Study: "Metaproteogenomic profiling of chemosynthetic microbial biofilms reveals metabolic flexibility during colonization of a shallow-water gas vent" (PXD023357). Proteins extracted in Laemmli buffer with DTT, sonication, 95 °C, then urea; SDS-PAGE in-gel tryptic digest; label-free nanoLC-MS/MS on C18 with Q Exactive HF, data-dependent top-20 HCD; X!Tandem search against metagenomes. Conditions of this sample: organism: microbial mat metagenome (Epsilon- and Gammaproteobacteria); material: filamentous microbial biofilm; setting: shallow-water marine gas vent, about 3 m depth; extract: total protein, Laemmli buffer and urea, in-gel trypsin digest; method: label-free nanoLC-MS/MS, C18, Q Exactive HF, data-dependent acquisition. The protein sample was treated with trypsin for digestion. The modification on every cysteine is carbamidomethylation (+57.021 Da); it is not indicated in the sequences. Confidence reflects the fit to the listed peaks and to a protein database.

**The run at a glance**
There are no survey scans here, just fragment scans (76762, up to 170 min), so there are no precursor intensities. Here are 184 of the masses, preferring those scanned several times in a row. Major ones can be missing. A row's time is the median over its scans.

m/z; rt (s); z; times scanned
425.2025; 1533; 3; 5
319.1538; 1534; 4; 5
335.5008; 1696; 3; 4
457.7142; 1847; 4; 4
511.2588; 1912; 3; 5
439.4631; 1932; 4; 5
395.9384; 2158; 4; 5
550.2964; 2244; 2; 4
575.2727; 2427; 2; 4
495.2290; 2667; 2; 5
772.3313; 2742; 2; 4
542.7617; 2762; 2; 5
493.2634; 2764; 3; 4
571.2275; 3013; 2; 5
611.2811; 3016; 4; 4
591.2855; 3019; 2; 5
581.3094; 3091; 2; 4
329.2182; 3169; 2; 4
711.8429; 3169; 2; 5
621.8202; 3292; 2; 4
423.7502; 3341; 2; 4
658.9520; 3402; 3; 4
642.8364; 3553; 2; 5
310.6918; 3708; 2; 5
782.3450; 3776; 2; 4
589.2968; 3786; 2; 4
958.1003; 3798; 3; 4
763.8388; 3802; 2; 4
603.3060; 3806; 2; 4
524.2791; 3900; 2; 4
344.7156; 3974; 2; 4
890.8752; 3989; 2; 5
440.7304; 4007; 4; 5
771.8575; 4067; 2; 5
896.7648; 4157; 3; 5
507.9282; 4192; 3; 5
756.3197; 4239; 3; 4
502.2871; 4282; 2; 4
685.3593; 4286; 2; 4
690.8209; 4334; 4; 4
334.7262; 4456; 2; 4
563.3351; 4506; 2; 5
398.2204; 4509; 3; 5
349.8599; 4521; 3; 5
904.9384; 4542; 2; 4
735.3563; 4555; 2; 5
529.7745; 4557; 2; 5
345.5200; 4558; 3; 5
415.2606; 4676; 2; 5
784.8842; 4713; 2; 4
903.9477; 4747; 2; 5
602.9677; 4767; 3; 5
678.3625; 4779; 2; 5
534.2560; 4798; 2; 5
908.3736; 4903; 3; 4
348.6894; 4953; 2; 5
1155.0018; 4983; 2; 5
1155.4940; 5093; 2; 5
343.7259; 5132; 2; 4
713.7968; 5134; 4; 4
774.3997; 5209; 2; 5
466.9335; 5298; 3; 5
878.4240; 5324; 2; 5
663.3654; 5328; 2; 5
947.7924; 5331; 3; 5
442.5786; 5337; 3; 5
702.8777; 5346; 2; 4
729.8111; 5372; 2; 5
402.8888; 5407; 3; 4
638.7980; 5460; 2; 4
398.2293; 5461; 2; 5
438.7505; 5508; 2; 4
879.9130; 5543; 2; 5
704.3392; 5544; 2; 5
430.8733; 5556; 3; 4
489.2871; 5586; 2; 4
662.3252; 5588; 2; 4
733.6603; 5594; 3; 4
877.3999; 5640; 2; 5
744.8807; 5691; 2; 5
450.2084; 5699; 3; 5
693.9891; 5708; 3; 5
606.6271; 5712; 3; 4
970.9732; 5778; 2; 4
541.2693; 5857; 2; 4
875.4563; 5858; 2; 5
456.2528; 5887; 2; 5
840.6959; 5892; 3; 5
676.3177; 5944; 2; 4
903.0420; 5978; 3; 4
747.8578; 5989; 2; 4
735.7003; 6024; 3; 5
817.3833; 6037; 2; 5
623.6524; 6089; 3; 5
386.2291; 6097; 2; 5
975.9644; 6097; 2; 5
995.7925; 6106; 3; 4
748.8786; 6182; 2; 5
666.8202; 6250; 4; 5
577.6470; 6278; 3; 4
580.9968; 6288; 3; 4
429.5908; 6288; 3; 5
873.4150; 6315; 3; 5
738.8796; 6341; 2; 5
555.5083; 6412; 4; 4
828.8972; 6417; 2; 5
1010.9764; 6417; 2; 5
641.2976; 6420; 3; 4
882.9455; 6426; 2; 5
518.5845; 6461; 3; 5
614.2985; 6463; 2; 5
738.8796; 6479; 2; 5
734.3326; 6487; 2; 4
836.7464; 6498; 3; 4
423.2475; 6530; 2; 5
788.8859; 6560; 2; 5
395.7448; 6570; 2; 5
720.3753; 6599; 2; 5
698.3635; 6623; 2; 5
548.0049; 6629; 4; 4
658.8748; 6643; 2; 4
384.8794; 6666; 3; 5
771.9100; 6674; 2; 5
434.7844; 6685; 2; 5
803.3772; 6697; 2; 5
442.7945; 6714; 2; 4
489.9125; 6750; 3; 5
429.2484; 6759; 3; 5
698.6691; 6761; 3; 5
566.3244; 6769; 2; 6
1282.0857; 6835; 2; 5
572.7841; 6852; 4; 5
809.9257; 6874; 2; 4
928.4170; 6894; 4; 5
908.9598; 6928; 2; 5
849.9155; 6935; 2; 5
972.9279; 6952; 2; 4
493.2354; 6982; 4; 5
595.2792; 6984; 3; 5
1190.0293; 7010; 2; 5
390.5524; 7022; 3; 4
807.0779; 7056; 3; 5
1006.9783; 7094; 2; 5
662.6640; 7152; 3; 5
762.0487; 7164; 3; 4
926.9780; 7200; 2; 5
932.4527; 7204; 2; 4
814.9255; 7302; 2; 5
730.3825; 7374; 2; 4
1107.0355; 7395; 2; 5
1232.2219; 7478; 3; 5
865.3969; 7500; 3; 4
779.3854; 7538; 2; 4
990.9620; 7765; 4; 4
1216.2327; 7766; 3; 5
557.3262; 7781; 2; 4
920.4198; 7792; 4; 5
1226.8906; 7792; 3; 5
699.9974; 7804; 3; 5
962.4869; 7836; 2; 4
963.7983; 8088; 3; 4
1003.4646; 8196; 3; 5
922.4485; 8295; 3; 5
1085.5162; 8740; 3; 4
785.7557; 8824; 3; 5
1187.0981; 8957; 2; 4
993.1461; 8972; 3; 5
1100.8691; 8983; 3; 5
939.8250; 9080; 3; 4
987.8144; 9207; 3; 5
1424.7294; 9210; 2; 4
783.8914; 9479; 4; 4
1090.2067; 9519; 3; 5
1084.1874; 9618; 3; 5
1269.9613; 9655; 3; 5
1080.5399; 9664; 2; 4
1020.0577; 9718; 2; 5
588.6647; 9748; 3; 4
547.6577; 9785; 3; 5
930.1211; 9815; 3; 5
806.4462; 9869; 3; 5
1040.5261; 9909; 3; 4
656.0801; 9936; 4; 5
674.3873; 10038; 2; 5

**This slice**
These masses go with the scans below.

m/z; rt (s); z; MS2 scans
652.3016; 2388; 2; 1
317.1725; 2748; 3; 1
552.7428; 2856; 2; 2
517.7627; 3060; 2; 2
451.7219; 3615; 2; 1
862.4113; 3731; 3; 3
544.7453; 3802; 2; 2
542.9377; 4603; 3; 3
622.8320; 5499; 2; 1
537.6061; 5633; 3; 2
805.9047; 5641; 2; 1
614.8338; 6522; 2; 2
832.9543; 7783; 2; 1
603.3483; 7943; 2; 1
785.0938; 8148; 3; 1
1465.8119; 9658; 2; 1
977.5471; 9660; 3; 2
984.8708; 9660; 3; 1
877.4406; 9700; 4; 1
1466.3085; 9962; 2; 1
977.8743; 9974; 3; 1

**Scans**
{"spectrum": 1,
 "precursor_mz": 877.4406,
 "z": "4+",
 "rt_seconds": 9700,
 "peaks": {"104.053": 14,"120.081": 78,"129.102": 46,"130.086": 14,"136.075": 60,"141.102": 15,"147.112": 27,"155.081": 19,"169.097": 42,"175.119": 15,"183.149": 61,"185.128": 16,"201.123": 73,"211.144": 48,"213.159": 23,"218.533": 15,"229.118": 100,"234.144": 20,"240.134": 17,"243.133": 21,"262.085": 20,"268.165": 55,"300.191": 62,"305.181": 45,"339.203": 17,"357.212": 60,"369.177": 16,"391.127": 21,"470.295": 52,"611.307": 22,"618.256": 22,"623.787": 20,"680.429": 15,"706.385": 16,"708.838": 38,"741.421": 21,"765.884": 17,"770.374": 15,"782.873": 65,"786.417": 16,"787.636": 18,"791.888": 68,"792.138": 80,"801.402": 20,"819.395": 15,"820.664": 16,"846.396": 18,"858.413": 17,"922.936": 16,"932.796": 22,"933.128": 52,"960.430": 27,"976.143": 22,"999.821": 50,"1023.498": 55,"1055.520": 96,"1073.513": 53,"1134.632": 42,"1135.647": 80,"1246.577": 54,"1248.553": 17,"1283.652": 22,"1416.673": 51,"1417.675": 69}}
Fragment ions:
* 129.10 = y1-H2O
* 130.09 = y1-NH3
* 147.11 = y1
* 201.12 = a2
* 229.12 = b2
* 240.13 = PAA internal
* 300.19 = SLV internal
* 305.18 = y3
* 369.18 = PAAE internal
* 391.13 = CTE internal
* 623.79 = y11²⁺
* 708.84 = y13²⁺
* 741.42 = y7
* 791.89 = y15-H2O²⁺
* 858.41 = y16²⁺
* 922.94 = y17²⁺
* 932.80 = y25³⁺
* 933.13 = y25³⁺+i
* 1055.52 = y29³⁺
* 1246.58 = y11
* 1416.67 = y13
* 1417.68 = y13+i
Proposed sequence: IDLPAAEPERVLEEVEDAIGLDCTEHSLVSAK selected as M+1, probability 45%; else IDLPAAEPERVLEEVEDAIGIDCTEHSLVSAK selected as M+1, probability 45%
Leucine and isoleucine cannot be told apart here.

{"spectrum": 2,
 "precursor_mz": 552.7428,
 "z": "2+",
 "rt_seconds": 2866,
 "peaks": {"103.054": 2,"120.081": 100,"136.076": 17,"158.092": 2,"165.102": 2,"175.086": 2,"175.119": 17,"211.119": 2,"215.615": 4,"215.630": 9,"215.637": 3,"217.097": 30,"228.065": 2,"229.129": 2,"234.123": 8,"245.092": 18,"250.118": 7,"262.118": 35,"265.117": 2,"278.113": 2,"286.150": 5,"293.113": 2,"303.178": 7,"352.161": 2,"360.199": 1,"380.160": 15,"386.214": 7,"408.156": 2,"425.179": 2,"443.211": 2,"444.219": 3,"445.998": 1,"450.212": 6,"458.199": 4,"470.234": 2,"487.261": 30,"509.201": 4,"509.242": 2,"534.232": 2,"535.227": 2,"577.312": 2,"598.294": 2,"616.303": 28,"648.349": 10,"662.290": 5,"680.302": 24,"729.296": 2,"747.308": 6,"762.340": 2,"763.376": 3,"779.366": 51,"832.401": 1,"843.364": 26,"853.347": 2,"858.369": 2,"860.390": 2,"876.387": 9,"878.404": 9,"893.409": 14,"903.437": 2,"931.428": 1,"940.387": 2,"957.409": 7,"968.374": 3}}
Fragment ions:
* 120.08 = imm(F)
* 136.08 = imm(Y)
* 158.09 = y1-NH3
* 175.12 = y1
* 234.12 = a2
* 245.09 = b2-NH3
* 250.12 = NY-CO internal
* 262.12 = b2
* 265.12 = YE-CO internal
* 278.11 = NY internal
* 286.15 = y2-NH3
* 293.11 = YE internal
* 303.18 = y2
* 386.21 = y3-CH4SO
* 408.16 = b3-NH3
* 425.18 = b3
* 450.21 = y3
* 487.26 = y4-CH4SO
* 534.23 = y4-NH3
* 616.30 = y5-CH4SO
* 662.29 = y5-H2O
* 680.30 = y5
* 779.37 = y6-CH4SO
* 843.36 = y6
* 893.41 = y7-CH4SO
* 940.39 = y7-NH3
* 957.41 = y7
Proposed sequence: FNYETM(ox)QR, probability 99%

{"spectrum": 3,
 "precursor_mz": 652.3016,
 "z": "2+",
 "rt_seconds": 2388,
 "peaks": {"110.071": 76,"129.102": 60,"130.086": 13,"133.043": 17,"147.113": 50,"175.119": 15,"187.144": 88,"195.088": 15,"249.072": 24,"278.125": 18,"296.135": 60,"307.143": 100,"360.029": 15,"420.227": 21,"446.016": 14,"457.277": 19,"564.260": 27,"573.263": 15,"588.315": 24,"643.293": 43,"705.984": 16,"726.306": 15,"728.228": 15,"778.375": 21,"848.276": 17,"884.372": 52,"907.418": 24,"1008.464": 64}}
Fragment ions:
* 110.07 = imm(H)
* 129.10 = y1-H2O
* 130.09 = y1-NH3
* 133.04 = imm(C(cam))
* 147.11 = y1
* 195.09 = GH internal
* 278.13 = b3-H2O
* 296.14 = b3
* 307.14 = y2
* 420.23 = y3
* 564.26 = y10-H2O²⁺
* 573.26 = y10²⁺
* 643.29 = precursor-H2O²⁺
* 778.38 = y7
* 884.37 = b9
* 907.42 = y8
* 1008.46 = y9
Proposed sequence: TGHTEGSVDICK, probability 75%; else TGHTEGSVDLCK, probability 25%
Leucine and isoleucine cannot be told apart here.

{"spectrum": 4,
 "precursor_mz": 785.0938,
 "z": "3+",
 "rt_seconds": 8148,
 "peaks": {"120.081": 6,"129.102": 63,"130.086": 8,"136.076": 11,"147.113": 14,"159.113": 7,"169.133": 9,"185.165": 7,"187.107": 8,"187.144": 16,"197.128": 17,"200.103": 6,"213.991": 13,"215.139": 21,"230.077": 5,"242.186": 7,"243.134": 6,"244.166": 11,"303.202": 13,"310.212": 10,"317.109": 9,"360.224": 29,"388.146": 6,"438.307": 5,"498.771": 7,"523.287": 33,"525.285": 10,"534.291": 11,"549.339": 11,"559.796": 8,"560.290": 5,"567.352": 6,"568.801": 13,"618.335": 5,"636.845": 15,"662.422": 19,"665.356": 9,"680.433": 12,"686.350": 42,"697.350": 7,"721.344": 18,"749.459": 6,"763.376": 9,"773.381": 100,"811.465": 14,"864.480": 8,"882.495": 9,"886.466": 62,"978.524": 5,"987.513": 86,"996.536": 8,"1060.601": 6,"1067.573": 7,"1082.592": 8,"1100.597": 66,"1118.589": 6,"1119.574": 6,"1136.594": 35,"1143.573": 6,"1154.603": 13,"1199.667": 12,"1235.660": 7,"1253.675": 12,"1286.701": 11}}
Fragment ions:
* 120.08 = imm(F)
* 129.10 = y1-H2O
* 130.09 = y1-NH3
* 147.11 = y1
* 185.17 = a2
* 244.17 = y2
* 525.29 = y10²⁺
* 559.80 = y11-H2O²⁺
* 560.29 = y11-NH3²⁺
* 568.80 = y11²⁺
* 978.52 = y9
* 1118.59 = y11-H2O
* 1119.57 = y11-NH3
* 1136.59 = y11
Proposed sequence: IVTEALTMAKASSAKISFGSDPK selected as M+1, probability 40%

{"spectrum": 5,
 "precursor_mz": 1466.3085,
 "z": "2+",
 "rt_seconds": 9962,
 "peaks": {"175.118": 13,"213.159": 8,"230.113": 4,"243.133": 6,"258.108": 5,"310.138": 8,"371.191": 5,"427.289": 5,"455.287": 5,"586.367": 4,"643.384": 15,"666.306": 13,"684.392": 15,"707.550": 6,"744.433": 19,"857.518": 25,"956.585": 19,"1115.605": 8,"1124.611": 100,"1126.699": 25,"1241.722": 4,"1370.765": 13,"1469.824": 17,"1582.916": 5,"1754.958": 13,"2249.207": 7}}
Fragment ions:
* 175.12 = y1
* 213.16 = b2
* 230.11 = QT internal
* 243.13 = LE internal
* 258.11 = EQ internal
* 310.14 = PPD internal
* 371.19 = LEQ internal
* 427.29 = a4
* 455.29 = b4
* 586.37 = y6
* 643.38 = y7
* 684.39 = b6
* 744.43 = y8
* 857.52 = y9
* 956.59 = y10
* 1115.61 = y23-H2O²⁺
* 1124.61 = y23²⁺
* 1126.70 = y12
* 1241.72 = y13
* 1370.77 = y14
* 1469.82 = y15
* 1582.92 = y16
* 1754.96 = y18
Proposed sequence: LVLEQTPPDLAGDIVEN(deam)GIVLTGGGALIR, probability 99%

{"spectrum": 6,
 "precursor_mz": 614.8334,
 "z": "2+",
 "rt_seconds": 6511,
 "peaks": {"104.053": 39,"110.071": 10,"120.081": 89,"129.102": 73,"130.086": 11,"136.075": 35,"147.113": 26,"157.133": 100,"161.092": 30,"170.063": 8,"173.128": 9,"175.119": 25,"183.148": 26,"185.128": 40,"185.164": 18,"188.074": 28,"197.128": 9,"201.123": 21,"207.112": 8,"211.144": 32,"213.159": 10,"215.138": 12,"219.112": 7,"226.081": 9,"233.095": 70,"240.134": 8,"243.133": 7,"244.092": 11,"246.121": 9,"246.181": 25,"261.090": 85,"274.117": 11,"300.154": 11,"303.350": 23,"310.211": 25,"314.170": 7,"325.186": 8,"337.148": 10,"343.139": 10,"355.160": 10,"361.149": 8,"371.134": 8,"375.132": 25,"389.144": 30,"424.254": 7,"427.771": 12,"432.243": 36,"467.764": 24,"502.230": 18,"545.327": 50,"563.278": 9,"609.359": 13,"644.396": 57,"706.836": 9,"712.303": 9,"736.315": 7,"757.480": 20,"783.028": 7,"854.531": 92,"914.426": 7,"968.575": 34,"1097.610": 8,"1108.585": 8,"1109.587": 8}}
Fragment ions:
* 104.05 = imm(M)
* 129.10 = y1-H2O
* 130.09 = y1-NH3
* 147.11 = y1
* 233.10 = a2
* 246.18 = y2
* 261.09 = b2
* 300.15 = IGE internal
* 310.21 = PIV internal
* 325.19 = NPI internal
* 375.13 = b3
* 424.25 = NPIV internal
* 427.77 = y8²⁺
* 432.24 = y4
* 545.33 = y5
* 609.36 = PIVIGE internal
* 644.40 = y6
* 757.48 = y7
* 854.53 = y8
* 968.58 = y9
* 1097.61 = y10
Proposed sequence: MENPIVIGEVK, probability 99%

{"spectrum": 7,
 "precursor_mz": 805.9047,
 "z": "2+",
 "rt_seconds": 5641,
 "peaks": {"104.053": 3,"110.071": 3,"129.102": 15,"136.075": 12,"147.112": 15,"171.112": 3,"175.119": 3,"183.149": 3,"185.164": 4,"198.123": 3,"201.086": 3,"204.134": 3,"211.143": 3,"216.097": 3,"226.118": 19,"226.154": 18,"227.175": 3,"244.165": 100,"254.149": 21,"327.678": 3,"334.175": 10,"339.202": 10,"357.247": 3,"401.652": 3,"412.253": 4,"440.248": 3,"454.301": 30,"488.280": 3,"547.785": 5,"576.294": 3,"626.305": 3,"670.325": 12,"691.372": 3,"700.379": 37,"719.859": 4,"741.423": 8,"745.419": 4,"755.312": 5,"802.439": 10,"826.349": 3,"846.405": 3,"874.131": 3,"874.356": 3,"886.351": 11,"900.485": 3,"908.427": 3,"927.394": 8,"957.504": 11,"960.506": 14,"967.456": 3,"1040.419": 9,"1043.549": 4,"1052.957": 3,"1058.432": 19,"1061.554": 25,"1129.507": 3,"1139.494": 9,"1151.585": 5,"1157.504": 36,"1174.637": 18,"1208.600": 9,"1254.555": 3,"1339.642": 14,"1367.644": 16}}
Fragment ions:
* 104.05 = imm(M)
* 110.07 = imm(H)
* 129.10 = y1-H2O
* 147.11 = y1
* 183.15 = PL-CO internal
* 211.14 = PL internal
* 226.15 = y2-H2O
* 244.17 = y2
* 254.15 = b3-H2O
* 357.25 = y3
* 454.30 = y4
* 547.79 = y10²⁺
* 576.29 = y11²⁺
* 670.33 = y13²⁺
* 719.86 = y14²⁺
* 826.35 = b9
* 900.49 = y8
* 927.39 = b10
* 957.50 = y9
* 1040.42 = b11-H2O
* 1058.43 = b11
* 1129.51 = a12
* 1139.49 = b12-H2O
* 1151.59 = y11
* 1157.50 = b12
* 1208.60 = y12
* 1254.56 = b13
* 1339.64 = y13
* 1367.64 = b14
Proposed sequence: ATVMGGHGDTMVPLPK, probability 99%

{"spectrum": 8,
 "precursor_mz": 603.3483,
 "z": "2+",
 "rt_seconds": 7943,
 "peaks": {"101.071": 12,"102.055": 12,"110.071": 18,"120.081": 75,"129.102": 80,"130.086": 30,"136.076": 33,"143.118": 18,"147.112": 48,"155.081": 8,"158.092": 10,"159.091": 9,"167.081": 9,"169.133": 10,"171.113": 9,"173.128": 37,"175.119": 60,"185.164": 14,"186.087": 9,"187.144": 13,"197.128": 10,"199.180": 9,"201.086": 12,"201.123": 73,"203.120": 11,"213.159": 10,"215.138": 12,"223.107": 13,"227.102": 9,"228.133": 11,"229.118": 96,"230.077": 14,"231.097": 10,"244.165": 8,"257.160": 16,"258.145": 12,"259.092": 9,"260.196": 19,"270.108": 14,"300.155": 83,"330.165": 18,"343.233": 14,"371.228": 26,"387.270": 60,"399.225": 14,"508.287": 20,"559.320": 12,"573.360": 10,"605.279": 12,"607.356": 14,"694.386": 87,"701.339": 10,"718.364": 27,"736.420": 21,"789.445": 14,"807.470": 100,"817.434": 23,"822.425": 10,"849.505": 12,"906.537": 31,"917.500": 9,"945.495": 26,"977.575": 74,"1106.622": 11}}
Fragment ions:
* 102.06 = imm(E)
* 120.08 = imm(F)
* 143.12 = AV-CO internal
* 158.09 = y1-NH3
* 171.11 = AV internal
* 175.12 = y1
* 185.16 = VI-CO internal
* 201.09 = EA internal
* 201.12 = a2
* 213.16 = VI internal
* 229.12 = b2
* 300.16 = b3
* 371.23 = a4
* 399.23 = b4
* 508.29 = y4
* 607.36 = y5
* 694.39 = y6
* 807.47 = y7
* 906.54 = y8
* 977.58 = y9
* 1106.62 = y10
Proposed sequence: VEAVISVFVSR, probability 99%

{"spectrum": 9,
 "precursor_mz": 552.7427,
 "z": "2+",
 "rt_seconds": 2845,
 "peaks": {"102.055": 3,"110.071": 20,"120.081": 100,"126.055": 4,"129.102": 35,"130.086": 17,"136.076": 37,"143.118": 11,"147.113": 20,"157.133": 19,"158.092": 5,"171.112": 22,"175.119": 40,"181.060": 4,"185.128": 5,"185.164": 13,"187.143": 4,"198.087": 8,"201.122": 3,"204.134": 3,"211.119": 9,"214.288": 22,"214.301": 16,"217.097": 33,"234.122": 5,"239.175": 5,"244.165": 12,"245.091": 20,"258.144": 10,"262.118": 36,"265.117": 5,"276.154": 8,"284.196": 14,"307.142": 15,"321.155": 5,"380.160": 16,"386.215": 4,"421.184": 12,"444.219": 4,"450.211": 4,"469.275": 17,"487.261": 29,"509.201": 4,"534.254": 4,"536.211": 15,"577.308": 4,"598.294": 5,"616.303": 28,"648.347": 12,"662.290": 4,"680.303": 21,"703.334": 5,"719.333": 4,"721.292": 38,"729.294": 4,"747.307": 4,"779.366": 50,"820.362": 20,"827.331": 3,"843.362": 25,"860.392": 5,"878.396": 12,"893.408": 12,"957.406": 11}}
The same precursor as scan 2 and at about the same time. Recurring here: that scan's b2, y1, y3, y5, y6 and y7.
Fragment ions:
* 102.06 = imm(E)
* 120.08 = imm(F)
* 136.08 = imm(Y)
* 158.09 = y1-NH3
* 175.12 = y1
* 234.12 = a2
* 245.09 = b2-NH3
* 262.12 = b2
* 386.22 = y3-CH4SO
* 450.21 = y3
* 487.26 = y4-CH4SO
* 536.21 = b4-H2O
* 616.30 = y5-CH4SO
* 662.29 = y5-H2O
* 680.30 = y5
* 779.37 = y6-CH4SO
* 843.36 = y6
* 893.41 = y7-CH4SO
* 957.41 = y7
Proposed sequence: FNYETM(ox)QR, probability 99%

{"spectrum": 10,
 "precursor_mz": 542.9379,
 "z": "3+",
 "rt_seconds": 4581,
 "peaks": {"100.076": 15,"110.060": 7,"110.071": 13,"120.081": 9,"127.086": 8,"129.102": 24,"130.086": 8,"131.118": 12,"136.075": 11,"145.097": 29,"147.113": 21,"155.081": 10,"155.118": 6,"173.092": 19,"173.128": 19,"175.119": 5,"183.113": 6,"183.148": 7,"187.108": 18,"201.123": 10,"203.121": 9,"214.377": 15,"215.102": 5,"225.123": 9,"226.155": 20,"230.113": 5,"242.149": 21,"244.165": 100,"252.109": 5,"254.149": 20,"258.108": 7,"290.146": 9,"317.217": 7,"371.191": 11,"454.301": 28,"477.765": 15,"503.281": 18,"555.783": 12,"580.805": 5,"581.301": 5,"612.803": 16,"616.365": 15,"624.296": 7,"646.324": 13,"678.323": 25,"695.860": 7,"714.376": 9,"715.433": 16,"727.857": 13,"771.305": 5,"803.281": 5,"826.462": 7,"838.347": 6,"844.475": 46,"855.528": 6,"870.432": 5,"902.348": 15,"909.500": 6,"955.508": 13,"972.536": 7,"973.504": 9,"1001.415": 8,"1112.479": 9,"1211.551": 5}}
Compared with scan 7, this peptide measures about 16.00 Da heavier. Recurring here: scan 7's y1, y2 and y4. Moved by the same mass, divided by the ion's charge: scan 7's y9 to 973.50, y10²⁺ to 555.78, y13²⁺ to 678.32, y14²⁺ to 727.86.
Fragment ions:
* 110.07 = imm(H)
* 129.10 = y1-H2O
* 130.09 = y1-NH3
* 145.10 = a2
* 147.11 = y1
* 155.08 = b2-H2O
* 173.09 = b2
* 226.16 = y2-H2O
* 244.17 = y2
* 252.11 = GGH internal
* 254.15 = b3-H2O
* 454.30 = y4
* 555.78 = y10²⁺
* 580.81 = y12-CH4SO²⁺
* 581.30 = y12-CH4SO²⁺+i
* 612.80 = y12²⁺
* 646.32 = y13-CH4SO²⁺
* 678.32 = y13²⁺
* 695.86 = y14-CH4SO²⁺
* 727.86 = y14²⁺
* 909.50 = y9-CH4SO
* 973.50 = y9
Proposed sequence: ATVMGGHGDTM(ox)VPLPK, probability 99%

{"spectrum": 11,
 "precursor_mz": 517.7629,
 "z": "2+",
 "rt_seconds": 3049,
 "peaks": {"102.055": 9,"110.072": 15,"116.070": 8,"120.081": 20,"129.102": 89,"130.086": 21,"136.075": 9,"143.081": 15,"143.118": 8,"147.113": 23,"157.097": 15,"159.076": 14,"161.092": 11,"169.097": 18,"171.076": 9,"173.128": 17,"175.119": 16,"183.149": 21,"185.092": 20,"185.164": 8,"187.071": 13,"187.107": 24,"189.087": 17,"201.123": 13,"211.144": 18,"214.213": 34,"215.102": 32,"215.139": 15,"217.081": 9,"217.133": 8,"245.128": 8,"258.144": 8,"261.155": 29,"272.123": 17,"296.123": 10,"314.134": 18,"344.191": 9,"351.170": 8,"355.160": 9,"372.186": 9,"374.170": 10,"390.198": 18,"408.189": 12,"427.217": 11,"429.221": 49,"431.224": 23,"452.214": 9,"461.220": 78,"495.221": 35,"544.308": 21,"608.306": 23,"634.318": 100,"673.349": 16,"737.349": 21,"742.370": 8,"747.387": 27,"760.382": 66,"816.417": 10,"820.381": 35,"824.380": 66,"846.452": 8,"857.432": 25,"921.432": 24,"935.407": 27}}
Fragment ions:
* 102.06 = imm(E)
* 129.10 = y1-H2O
* 130.09 = y1-NH3
* 147.11 = y1
* 183.15 = a2
* 211.14 = b2
* 258.14 = LSG internal
* 296.12 = PSE-H2O internal
* 314.13 = PSE internal
* 344.19 = y4-CH4SO
* 351.17 = y3
* 408.19 = y4
* 427.22 = b4
* 429.22 = y9-CH4SO²⁺
* 431.22 = y5-CH4SO
* 452.21 = y9-H2O²⁺
* 461.22 = y9²⁺
* 495.22 = y5
* 544.31 = y6-CH4SO
* 608.31 = y6
* 673.35 = y7-CH4SO
* 737.35 = y7
* 760.38 = y8-CH4SO
* 824.38 = y8
* 857.43 = y9-CH4SO
* 921.43 = y9
Proposed sequence: LPSELSGGM(ox)K, probability 99%

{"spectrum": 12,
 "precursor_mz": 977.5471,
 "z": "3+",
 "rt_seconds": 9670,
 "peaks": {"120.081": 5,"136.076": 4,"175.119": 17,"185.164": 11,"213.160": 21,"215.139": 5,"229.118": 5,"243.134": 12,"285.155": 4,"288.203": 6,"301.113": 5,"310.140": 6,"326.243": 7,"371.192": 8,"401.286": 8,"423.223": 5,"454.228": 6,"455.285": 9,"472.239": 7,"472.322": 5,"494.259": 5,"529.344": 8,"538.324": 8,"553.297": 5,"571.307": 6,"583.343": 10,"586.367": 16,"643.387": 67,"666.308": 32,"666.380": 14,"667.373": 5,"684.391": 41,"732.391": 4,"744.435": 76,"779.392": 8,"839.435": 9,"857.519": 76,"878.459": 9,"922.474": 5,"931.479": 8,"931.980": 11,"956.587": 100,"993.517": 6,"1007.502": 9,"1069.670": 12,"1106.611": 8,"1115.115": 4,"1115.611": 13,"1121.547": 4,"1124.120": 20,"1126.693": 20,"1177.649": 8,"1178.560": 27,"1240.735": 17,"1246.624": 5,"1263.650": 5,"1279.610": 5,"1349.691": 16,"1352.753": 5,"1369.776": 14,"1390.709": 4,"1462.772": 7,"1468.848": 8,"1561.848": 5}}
Relative to scan 5, this peptide measures about 0.98 Da lighter. Recurring here: scan 5's b6, y1, y6, y7, y8, y9, y10 and y12. Shifted by that mass, divided by the ion's charge: that scan's y13 to 1240.74, y14 to 1369.78, y15 to 1468.85, y23²⁺ to 1124.12.
Fragment ions:
* 175.12 = y1
* 185.16 = a2
* 213.16 = b2
* 215.14 = LT internal
* 229.12 = DL internal
* 243.13 = LE internal
* 285.16 = NGI internal
* 288.20 = y2
* 301.11 = ENG internal
* 310.14 = PPD internal
* 326.24 = b3
* 371.19 = LEQ internal
* 401.29 = y3
* 423.22 = PPDL internal
* 454.23 = PDLAG internal
* 455.29 = b4
* 472.24 = LEQT internal
* 472.32 = y4
* 494.26 = PPDLA internal
* 529.34 = y5
* 583.34 = b5
* 586.37 = y6
* 643.39 = y7
* 666.38 = b6-H2O
* 684.39 = b6
* 744.44 = y8
* 857.52 = y9
* 956.59 = y10
* 993.52 = b9
* 1069.67 = y11
* 1106.61 = b10
* 1115.12 = y23-H2O²⁺
* 1115.61 = y23-NH3²⁺
* 1124.12 = y23²⁺
* 1126.69 = y12
* 1177.65 = b11
* 1240.74 = y13
* 1349.69 = b13
* 1352.75 = y14-NH3
* 1369.78 = y14
* 1462.77 = b14
* 1468.85 = y15
* 1561.85 = b15
Proposed sequence: LVLEQTPPDLAGDIVENGIVLTGGGALIR, probability 99%

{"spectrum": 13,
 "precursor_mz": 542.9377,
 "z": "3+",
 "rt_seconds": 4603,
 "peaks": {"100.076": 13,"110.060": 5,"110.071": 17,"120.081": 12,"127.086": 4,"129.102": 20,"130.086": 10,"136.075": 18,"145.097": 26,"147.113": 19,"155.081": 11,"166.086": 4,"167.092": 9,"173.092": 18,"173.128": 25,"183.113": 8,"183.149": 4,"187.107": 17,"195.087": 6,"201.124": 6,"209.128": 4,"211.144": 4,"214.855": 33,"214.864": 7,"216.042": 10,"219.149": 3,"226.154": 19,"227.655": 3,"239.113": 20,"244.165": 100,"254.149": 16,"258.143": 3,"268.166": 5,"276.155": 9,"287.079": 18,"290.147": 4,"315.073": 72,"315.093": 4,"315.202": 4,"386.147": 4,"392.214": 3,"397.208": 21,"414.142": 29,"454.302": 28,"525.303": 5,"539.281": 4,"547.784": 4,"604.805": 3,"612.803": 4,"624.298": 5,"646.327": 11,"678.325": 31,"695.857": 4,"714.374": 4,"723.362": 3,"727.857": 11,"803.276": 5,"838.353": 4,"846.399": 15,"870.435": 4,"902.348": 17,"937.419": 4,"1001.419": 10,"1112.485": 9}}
Same precursor as scan 10 and at about the same time. A modification may sit on another residue here, which would move the fragments between the two sites. Recurring here: scan 10's b2, y1, y2, y4, y13²⁺ and y14²⁺.
Fragment ions:
* 110.07 = imm(H)
* 129.10 = y1-H2O
* 130.09 = y1-NH3
* 145.10 = a2
* 147.11 = y1
* 155.08 = b2-H2O
* 173.09 = b2
* 226.15 = y2-H2O
* 227.66 = y4²⁺
* 244.17 = y2
* 254.15 = b3-H2O
* 454.30 = y4
* 547.78 = y10²⁺
* 604.81 = y12²⁺
* 646.33 = y13-CH4SO²⁺
* 678.33 = y13²⁺
* 695.86 = y14-CH4SO²⁺
* 727.86 = y14²⁺
Proposed sequence: ATVM(ox)GGHGDTMVPLPK, probability 60%; else ATVMGGHGDTM(ox)VPLPK, probability 30%
These differ only in where the modification sits.

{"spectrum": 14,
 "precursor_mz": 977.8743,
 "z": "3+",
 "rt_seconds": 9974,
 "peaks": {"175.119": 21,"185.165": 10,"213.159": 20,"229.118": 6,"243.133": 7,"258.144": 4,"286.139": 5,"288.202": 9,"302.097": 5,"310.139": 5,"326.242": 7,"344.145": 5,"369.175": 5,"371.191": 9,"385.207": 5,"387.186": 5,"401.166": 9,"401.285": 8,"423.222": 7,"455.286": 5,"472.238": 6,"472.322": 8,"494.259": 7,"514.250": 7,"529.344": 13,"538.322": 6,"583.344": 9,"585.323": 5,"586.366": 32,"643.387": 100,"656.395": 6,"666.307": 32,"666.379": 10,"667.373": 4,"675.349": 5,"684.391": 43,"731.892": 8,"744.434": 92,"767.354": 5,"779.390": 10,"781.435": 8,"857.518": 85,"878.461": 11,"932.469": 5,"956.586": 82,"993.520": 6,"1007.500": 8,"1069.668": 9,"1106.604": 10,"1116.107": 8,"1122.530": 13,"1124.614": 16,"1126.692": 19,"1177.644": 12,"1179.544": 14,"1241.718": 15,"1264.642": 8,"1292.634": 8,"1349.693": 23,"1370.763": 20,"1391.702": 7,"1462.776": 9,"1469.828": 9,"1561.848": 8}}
Same neutral mass as scan 5, in a different charge state and at about the same time. Shared peaks include that scan's y8, y9, y10, y12, y13, y14, y15 and y23²⁺.
Fragment ions:
* 175.12 = y1
* 185.17 = a2
* 213.16 = b2
* 229.12 = DL internal
* 243.13 = LE internal
* 286.14 = GDI internal
* 288.20 = y2
* 302.10 = EN(deam)G internal
* 310.14 = PPD internal
* 326.24 = b3
* 344.15 = VEN(deam) internal
* 371.19 = LEQ internal
* 385.21 = GDIV internal
* 401.17 = VEN(deam)G internal
* 401.29 = y3
* 423.22 = PPDL internal
* 455.29 = b4
* 472.24 = LEQT internal
* 472.32 = y4
* 494.26 = PPDLA internal
* 529.34 = y5
* 583.34 = b5
* 586.37 = y6
* 643.39 = y7
* 656.40 = a6
* 666.38 = b6-H2O
* 684.39 = b6
* 744.43 = y8
* 857.52 = y9
* 956.59 = y10
* 993.52 = b9
* 1069.67 = y11
* 1106.60 = b10
* 1116.11 = y23-NH3²⁺
* 1124.61 = y23²⁺
* 1126.69 = y12
* 1177.64 = b11
* 1241.72 = y13
* 1349.69 = b13
* 1370.76 = y14
* 1462.78 = b14
* 1469.83 = y15
* 1561.85 = b15
Proposed sequence: LVLEQTPPDLAGDIVEN(deam)GIVLTGGGALIR, probability 99%

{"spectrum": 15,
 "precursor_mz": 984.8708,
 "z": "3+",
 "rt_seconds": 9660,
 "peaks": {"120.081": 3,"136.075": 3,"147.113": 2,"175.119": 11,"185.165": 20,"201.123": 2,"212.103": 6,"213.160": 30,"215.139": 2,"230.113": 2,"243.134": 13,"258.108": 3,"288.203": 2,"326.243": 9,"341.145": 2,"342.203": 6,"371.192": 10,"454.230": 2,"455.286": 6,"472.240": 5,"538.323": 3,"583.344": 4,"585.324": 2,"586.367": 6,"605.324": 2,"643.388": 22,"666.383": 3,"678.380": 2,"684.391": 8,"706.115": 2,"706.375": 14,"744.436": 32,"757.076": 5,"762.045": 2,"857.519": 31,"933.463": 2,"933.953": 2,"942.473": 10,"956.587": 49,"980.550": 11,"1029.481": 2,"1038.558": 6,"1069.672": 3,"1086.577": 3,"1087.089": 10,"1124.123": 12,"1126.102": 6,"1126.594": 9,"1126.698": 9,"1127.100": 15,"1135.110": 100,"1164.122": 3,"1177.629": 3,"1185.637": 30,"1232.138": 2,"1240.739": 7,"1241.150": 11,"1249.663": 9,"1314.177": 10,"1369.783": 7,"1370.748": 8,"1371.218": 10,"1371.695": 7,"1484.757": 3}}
Compared with scan 12, the neutral mass is about 21.97 Da heavier. Shared peaks include that scan's y7, y8, y9, y10, y11, y12, y13 and y14. Moved by the same mass, divided by the ion's charge: that scan's b14 to 1484.76, y23²⁺ to 1135.11.
Fragment ions:
* 175.12 = y1
* 185.17 = a2
* 212.10 = QT-H2O internal
* 213.16 = b2
* 215.14 = LT internal
* 230.11 = QT internal
* 243.13 = LE internal
* 258.11 = EQ internal
* 288.20 = y2
* 326.24 = b3
* 342.20 = VLE internal
* 371.19 = LEQ internal
* 454.23 = PDLAG internal
* 455.29 = b4
* 472.24 = LEQT internal
* 583.34 = b5
* 586.37 = y6
* 643.39 = y7
* 666.38 = b6-H2O
* 684.39 = b6
* 744.44 = y8
* 857.52 = y9
* 956.59 = y10
* 980.55 = y20²⁺
* 1069.67 = y11
* 1086.58 = y22²⁺
* 1126.10 = y23-H2O²⁺
* 1126.59 = y23-NH3²⁺
* 1126.70 = y12
* 1127.10 = y23-NH3²⁺+i
* 1135.11 = y23²⁺
* 1185.64 = y24²⁺
* 1240.74 = y13
* 1241.15 = y25-NH3²⁺
* 1249.66 = y25²⁺
* 1314.18 = y26²⁺
* 1369.78 = y14
* 1484.76 = b14
Proposed sequence: LVLEQTPPDLAGDIVENGIVLTGGGALIR and a sodium ion in place of a proton (+21.982 Da), position not fixed by the fragments, probability 90%

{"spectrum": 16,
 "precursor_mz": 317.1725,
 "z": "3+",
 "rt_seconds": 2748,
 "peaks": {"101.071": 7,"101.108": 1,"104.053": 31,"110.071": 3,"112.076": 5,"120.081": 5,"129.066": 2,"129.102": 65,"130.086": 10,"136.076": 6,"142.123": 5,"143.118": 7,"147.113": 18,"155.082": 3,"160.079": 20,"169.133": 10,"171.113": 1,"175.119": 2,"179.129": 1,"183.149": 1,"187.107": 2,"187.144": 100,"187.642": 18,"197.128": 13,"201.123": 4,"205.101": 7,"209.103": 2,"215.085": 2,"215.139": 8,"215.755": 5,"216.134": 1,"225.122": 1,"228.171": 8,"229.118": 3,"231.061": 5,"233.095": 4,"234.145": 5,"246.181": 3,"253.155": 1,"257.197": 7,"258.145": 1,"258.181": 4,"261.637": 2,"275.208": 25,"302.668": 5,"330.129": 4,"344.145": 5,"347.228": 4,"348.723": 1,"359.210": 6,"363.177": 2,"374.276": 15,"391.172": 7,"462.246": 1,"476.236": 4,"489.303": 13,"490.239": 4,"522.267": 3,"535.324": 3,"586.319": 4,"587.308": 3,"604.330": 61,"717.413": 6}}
Fragment ions:
* 101.11 = imm(K)
* 104.05 = imm(M)
* 129.10 = y1-H2O
* 130.09 = y1-NH3
* 147.11 = y1
* 179.13 = y3-NH3²⁺
* 187.64 = y3²⁺
* 205.10 = a2
* 215.09 = b2-H2O
* 233.10 = b2
* 257.20 = y2-H2O
* 258.18 = y2-NH3
* 275.21 = y2
* 302.67 = y5²⁺
* 330.13 = DDV internal
* 344.15 = IDD internal
* 359.21 = y6²⁺
* 374.28 = y3
* 489.30 = y4
* 586.32 = y5-H2O
* 587.31 = y5-NH3
* 604.33 = y5
* 717.41 = y6
Proposed sequence: MTIDDVKK, probability 99%

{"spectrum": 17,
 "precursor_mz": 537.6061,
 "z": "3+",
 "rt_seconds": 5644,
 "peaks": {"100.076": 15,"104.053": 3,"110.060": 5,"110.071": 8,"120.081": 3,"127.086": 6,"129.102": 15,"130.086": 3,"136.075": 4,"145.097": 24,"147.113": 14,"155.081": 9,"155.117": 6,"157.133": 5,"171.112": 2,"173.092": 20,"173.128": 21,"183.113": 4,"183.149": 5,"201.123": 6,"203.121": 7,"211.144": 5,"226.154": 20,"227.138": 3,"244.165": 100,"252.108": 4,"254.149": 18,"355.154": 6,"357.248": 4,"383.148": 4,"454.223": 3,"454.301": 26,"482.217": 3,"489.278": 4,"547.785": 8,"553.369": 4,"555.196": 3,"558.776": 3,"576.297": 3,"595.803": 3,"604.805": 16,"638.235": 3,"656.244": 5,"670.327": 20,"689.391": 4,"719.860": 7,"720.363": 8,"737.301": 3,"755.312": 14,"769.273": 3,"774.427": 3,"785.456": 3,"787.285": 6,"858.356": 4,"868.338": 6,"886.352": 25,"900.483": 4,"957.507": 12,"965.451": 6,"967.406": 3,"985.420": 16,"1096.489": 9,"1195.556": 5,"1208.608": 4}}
Same neutral mass as scan 7, at another charge and at about the same time. The peaks in common include that scan's y4, y8, y9, y10²⁺, y11²⁺, y12, y13²⁺ and y14²⁺.
Fragment ions:
* 104.05 = imm(M)
* 110.07 = imm(H)
* 129.10 = y1-H2O
* 130.09 = y1-NH3
* 145.10 = a2
* 147.11 = y1
* 155.08 = b2-H2O
* 173.09 = b2
* 173.13 = TV-CO internal
* 183.11 = TV-H2O internal
* 183.15 = PL-CO internal
* 201.12 = TV internal
* 211.14 = PL internal
* 226.15 = y2-H2O
* 227.14 = y2-NH3
* 244.17 = y2
* 252.11 = GGH internal
* 254.15 = b3-H2O
* 357.25 = y3
* 383.15 = MGGH internal
* 454.30 = y4
* 547.79 = y10²⁺
* 553.37 = y5
* 576.30 = y11²⁺
* 595.80 = y12-H2O²⁺
* 604.81 = y12²⁺
* 670.33 = y13²⁺
* 719.86 = y14²⁺
* 720.36 = y14²⁺+i
* 785.46 = y7
* 900.48 = y8
* 957.51 = y9
* 1208.61 = y12
Proposed sequence: ATVMGGHGDTMVPLPK, probability 99%

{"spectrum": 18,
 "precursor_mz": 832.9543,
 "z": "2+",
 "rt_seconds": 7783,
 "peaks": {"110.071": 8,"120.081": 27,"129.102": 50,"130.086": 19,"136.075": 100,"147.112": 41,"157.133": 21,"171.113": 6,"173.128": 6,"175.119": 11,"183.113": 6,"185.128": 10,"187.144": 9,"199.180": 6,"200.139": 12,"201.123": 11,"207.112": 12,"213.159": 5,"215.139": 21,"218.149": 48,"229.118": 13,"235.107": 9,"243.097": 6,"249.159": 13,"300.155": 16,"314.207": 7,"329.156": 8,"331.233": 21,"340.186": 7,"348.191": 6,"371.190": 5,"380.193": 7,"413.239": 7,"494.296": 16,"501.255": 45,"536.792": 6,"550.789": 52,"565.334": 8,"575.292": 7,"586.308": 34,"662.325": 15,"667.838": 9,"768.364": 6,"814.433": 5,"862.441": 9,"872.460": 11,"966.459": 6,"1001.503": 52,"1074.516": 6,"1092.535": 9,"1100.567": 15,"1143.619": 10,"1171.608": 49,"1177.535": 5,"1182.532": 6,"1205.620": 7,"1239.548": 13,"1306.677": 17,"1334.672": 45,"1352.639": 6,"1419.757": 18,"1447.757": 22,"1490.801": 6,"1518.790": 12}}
Fragment ions:
* 120.08 = imm(F)
* 129.10 = y1-H2O
* 130.09 = y1-NH3
* 136.08 = imm(Y)
* 147.11 = y1
* 157.13 = IA-CO internal
* 171.11 = VA internal
* 185.13 = IA internal
* 200.14 = y2-H2O
* 201.12 = y2-NH3
* 207.11 = AY-CO internal
* 218.15 = y2
* 229.12 = EV internal
* 235.11 = AY internal
* 300.16 = EVA internal
* 314.21 = y3-NH3
* 329.16 = b3
* 331.23 = y3
* 340.19 = PIE internal
* 348.19 = AYI internal
* 371.19 = b7-H2O²⁺
* 380.19 = b7²⁺
* 413.24 = IEVA internal
* 494.30 = y4
* 501.26 = b9²⁺
* 550.79 = b10²⁺
* 565.33 = y5
* 575.29 = b5
* 586.31 = b11²⁺
* 662.33 = b6
* 667.84 = b12²⁺
* 872.46 = b8
* 1001.50 = b9
* 1100.57 = b10
* 1143.62 = a11
* 1171.61 = b11
* 1306.68 = a12
* 1334.67 = b12
* 1419.76 = a13
* 1447.76 = b13
* 1490.80 = a14
* 1518.79 = b14
Proposed sequence: GRDFVSPIEVAYIAK, probability 99%

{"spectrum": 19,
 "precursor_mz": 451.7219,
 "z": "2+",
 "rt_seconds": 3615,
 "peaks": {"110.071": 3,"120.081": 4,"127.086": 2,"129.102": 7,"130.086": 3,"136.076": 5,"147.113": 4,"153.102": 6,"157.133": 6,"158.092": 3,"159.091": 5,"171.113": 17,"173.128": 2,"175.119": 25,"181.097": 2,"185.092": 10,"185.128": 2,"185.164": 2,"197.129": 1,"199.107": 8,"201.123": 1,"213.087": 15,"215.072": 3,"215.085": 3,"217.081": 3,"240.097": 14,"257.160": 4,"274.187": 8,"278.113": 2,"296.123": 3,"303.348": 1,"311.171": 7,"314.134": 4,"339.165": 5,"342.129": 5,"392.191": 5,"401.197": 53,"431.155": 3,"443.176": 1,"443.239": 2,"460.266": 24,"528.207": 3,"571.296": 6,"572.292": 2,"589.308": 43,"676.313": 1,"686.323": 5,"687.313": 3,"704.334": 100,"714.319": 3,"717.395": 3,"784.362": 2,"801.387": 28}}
Fragment ions:
* 158.09 = y1-NH3
* 159.09 = imm(W)
* 171.11 = a2
* 175.12 = y1
* 181.10 = b2-H2O
* 185.09 = PD-CO internal
* 199.11 = b2
* 213.09 = PD internal
* 257.16 = y2-NH3
* 274.19 = y2
* 296.12 = b3-H2O
* 314.13 = b3
* 342.13 = PDE internal
* 392.19 = y6-H2O²⁺
* 401.20 = y6²⁺
* 431.16 = DEW internal
* 443.18 = b4
* 443.24 = y3-NH3
* 460.27 = y3
* 528.21 = PDEW internal
* 571.30 = y4-H2O
* 589.31 = y4
* 686.32 = y5-H2O
* 687.31 = y5-NH3
* 704.33 = y5
* 784.36 = y6-NH3
* 801.39 = y6
Proposed sequence: TPDEWVR, probability 99%

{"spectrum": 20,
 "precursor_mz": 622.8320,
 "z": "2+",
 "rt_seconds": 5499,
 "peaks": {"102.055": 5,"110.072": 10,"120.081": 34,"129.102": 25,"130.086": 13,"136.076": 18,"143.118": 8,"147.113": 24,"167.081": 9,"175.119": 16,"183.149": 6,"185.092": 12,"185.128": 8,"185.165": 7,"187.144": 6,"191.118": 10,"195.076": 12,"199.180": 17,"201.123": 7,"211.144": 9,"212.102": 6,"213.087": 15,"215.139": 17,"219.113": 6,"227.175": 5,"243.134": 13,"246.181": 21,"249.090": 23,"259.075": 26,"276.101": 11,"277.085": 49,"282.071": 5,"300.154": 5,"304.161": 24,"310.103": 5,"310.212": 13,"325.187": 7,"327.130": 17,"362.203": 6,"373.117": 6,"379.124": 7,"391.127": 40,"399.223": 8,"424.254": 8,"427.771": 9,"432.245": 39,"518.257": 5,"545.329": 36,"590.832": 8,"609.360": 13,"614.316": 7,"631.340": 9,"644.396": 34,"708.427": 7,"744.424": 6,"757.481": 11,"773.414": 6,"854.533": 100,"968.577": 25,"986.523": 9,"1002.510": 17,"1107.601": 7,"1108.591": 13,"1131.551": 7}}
Compared with scan 6, this peptide measures about 16.00 Da heavier. Recurring here: that scan's y2, y4, y5, y6, y7, y8, y8²⁺ and y9. Moved by the same mass: scan 6's b2 to 277.09, b3 to 391.13.
Fragment ions:
* 102.06 = imm(E)
* 129.10 = y1-H2O
* 130.09 = y1-NH3
* 147.11 = y1
* 183.15 = PI-CO internal
* 211.14 = PI internal
* 212.10 = NP internal
* 213.09 = b2-CH4SO
* 246.18 = y2
* 249.09 = a2
* 259.08 = b2-H2O
* 277.09 = b2
* 300.15 = IGE internal
* 310.21 = PIV internal
* 325.19 = NPI internal
* 327.13 = b3-CH4SO
* 373.12 = b3-H2O
* 391.13 = b3
* 399.22 = VIGE internal
* 424.25 = NPIV internal
* 427.77 = y8²⁺
* 432.25 = y4
* 545.33 = y5
* 590.83 = precursor-CH4SO²⁺
* 609.36 = PIVIGE internal
* 614.32 = precursor-NH3²⁺
* 644.40 = y6
* 757.48 = y7
* 854.53 = y8
* 968.58 = y9
Proposed sequence: M(ox)ENPIVIGEVK, probability 99%

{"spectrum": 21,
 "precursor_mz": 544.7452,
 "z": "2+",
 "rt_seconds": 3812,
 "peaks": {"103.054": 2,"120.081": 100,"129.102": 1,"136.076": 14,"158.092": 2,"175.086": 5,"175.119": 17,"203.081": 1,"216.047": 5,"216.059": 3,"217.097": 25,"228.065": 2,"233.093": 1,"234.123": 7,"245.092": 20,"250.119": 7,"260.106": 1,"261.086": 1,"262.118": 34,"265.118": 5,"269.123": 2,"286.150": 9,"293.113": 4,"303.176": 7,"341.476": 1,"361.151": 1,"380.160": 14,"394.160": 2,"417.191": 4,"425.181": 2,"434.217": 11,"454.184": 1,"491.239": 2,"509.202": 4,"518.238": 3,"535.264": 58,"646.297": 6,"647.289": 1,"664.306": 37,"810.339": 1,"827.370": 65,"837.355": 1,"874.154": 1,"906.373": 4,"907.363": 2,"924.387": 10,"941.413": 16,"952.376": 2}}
Against scan 9, the neutral mass is about 16.00 Da lighter. The peaks in common include that scan's b2 and y1. Shifted by that mass: scan 9's y3 to 434.22, y5 to 664.31, y6 to 827.37, y7 to 941.41.
Fragment ions:
* 120.08 = imm(F)
* 136.08 = imm(Y)
* 158.09 = y1-NH3
* 175.12 = y1
* 233.09 = TM internal
* 234.12 = a2
* 245.09 = b2-NH3
* 260.11 = MQ internal
* 262.12 = b2
* 265.12 = YE-CO internal
* 286.15 = y2-NH3
* 293.11 = YE internal
* 303.18 = y2
* 361.15 = TMQ internal
* 394.16 = YET internal
* 417.19 = y3-NH3
* 425.18 = b3
* 434.22 = y3
* 518.24 = y4-NH3
* 535.26 = y4
* 646.30 = y5-H2O
* 664.31 = y5
* 810.34 = y6-NH3
* 827.37 = y6
* 924.39 = y7-NH3
* 941.41 = y7
Proposed sequence: FNYETMQR, probability 99%

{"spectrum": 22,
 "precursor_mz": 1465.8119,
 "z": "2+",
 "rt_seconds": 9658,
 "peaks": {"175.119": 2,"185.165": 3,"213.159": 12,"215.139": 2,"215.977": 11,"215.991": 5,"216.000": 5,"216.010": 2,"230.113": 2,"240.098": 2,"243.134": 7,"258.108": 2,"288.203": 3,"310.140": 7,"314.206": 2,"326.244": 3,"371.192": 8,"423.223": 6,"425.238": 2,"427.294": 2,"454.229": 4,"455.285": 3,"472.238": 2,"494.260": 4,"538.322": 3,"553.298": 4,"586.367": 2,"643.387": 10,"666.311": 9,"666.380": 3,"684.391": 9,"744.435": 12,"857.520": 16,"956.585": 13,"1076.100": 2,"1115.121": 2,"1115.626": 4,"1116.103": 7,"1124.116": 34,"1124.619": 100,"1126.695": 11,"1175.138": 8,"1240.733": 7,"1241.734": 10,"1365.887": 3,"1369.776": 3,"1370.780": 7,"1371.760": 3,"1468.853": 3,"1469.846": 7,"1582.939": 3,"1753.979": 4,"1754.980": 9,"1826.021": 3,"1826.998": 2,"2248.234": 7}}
The same neutral mass as scan 12, in a different charge state and at about the same time. Recurring here: that scan's y8, y9, y10, y12, y13, y14, y15 and y23²⁺.
Fragment ions:
* 175.12 = y1
* 185.17 = a2
* 213.16 = b2
* 288.20 = y2
* 310.14 = PPD internal
* 314.21 = VLT internal
* 326.24 = b3
* 371.19 = LEQ internal
* 423.22 = PPDL internal
* 427.29 = a4
* 454.23 = PDLAG internal
* 455.29 = b4
* 472.24 = LEQT internal
* 494.26 = PPDLA internal
* 586.37 = y6
* 643.39 = y7
* 666.38 = b6-H2O
* 684.39 = b6
* 744.44 = y8
* 857.52 = y9
* 956.59 = y10
* 1115.12 = y23-H2O²⁺
* 1115.63 = y23-H2O²⁺+i
* 1124.12 = y23²⁺
* 1126.70 = y12
* 1240.73 = y13
* 1241.73 = y13+i
* 1369.78 = y14
* 1468.85 = y15
* 1753.98 = y18
Proposed sequence: LVLEQTPPDLAGDIVENGIVLTGGGALIR, probability 99%

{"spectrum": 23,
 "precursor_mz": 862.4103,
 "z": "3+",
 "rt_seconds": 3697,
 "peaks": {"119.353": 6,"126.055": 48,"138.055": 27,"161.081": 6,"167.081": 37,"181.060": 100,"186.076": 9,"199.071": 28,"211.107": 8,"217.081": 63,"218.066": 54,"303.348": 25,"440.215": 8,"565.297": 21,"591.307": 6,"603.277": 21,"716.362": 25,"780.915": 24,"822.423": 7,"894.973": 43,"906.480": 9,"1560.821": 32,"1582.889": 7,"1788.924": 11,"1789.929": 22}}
Fragment ions: none made
Proposed sequence: none found

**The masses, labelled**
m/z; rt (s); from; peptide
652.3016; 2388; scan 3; TGHTEGSVDICK (I or L uncertain)
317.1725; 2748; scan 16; MTIDDVKK
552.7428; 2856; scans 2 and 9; FNYETM(ox)QR
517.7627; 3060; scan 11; LPSELSGGM(ox)K
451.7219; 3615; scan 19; TPDEWVR
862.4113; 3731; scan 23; unassigned
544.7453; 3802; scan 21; FNYETMQR
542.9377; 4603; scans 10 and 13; ATVMGGHGDTM(ox)VPLPK
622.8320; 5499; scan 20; M(ox)ENPIVIGEVK
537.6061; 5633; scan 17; ATVMGGHGDTMVPLPK
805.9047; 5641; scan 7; ATVMGGHGDTMVPLPK
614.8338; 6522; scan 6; MENPIVIGEVK
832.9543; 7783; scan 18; GRDFVSPIEVAYIAK
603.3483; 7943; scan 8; VEAVISVFVSR
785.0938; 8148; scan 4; IVTEALTMAKASSAKISFGSDPK selected as M+1 (only a guess)
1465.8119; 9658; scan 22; LVLEQTPPDLAGDIVENGIVLTGGGALIR
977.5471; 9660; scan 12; LVLEQTPPDLAGDIVENGIVLTGGGALIR
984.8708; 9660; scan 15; LVLEQTPPDLAGDIVENGIVLTGGGALIR with a sodium ion in place of a proton (+21.982 Da) (unlocalised)
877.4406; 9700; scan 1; IDLPAAEPERVLEEVEDAIGLDCTEHSLVSAK selected as M+1 (I or L uncertain)
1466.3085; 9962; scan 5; LVLEQTPPDLAGDIVEN(deam)GIVLTGGGALIR
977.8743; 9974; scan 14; LVLEQTPPDLAGDIVEN(deam)GIVLTGGGALIR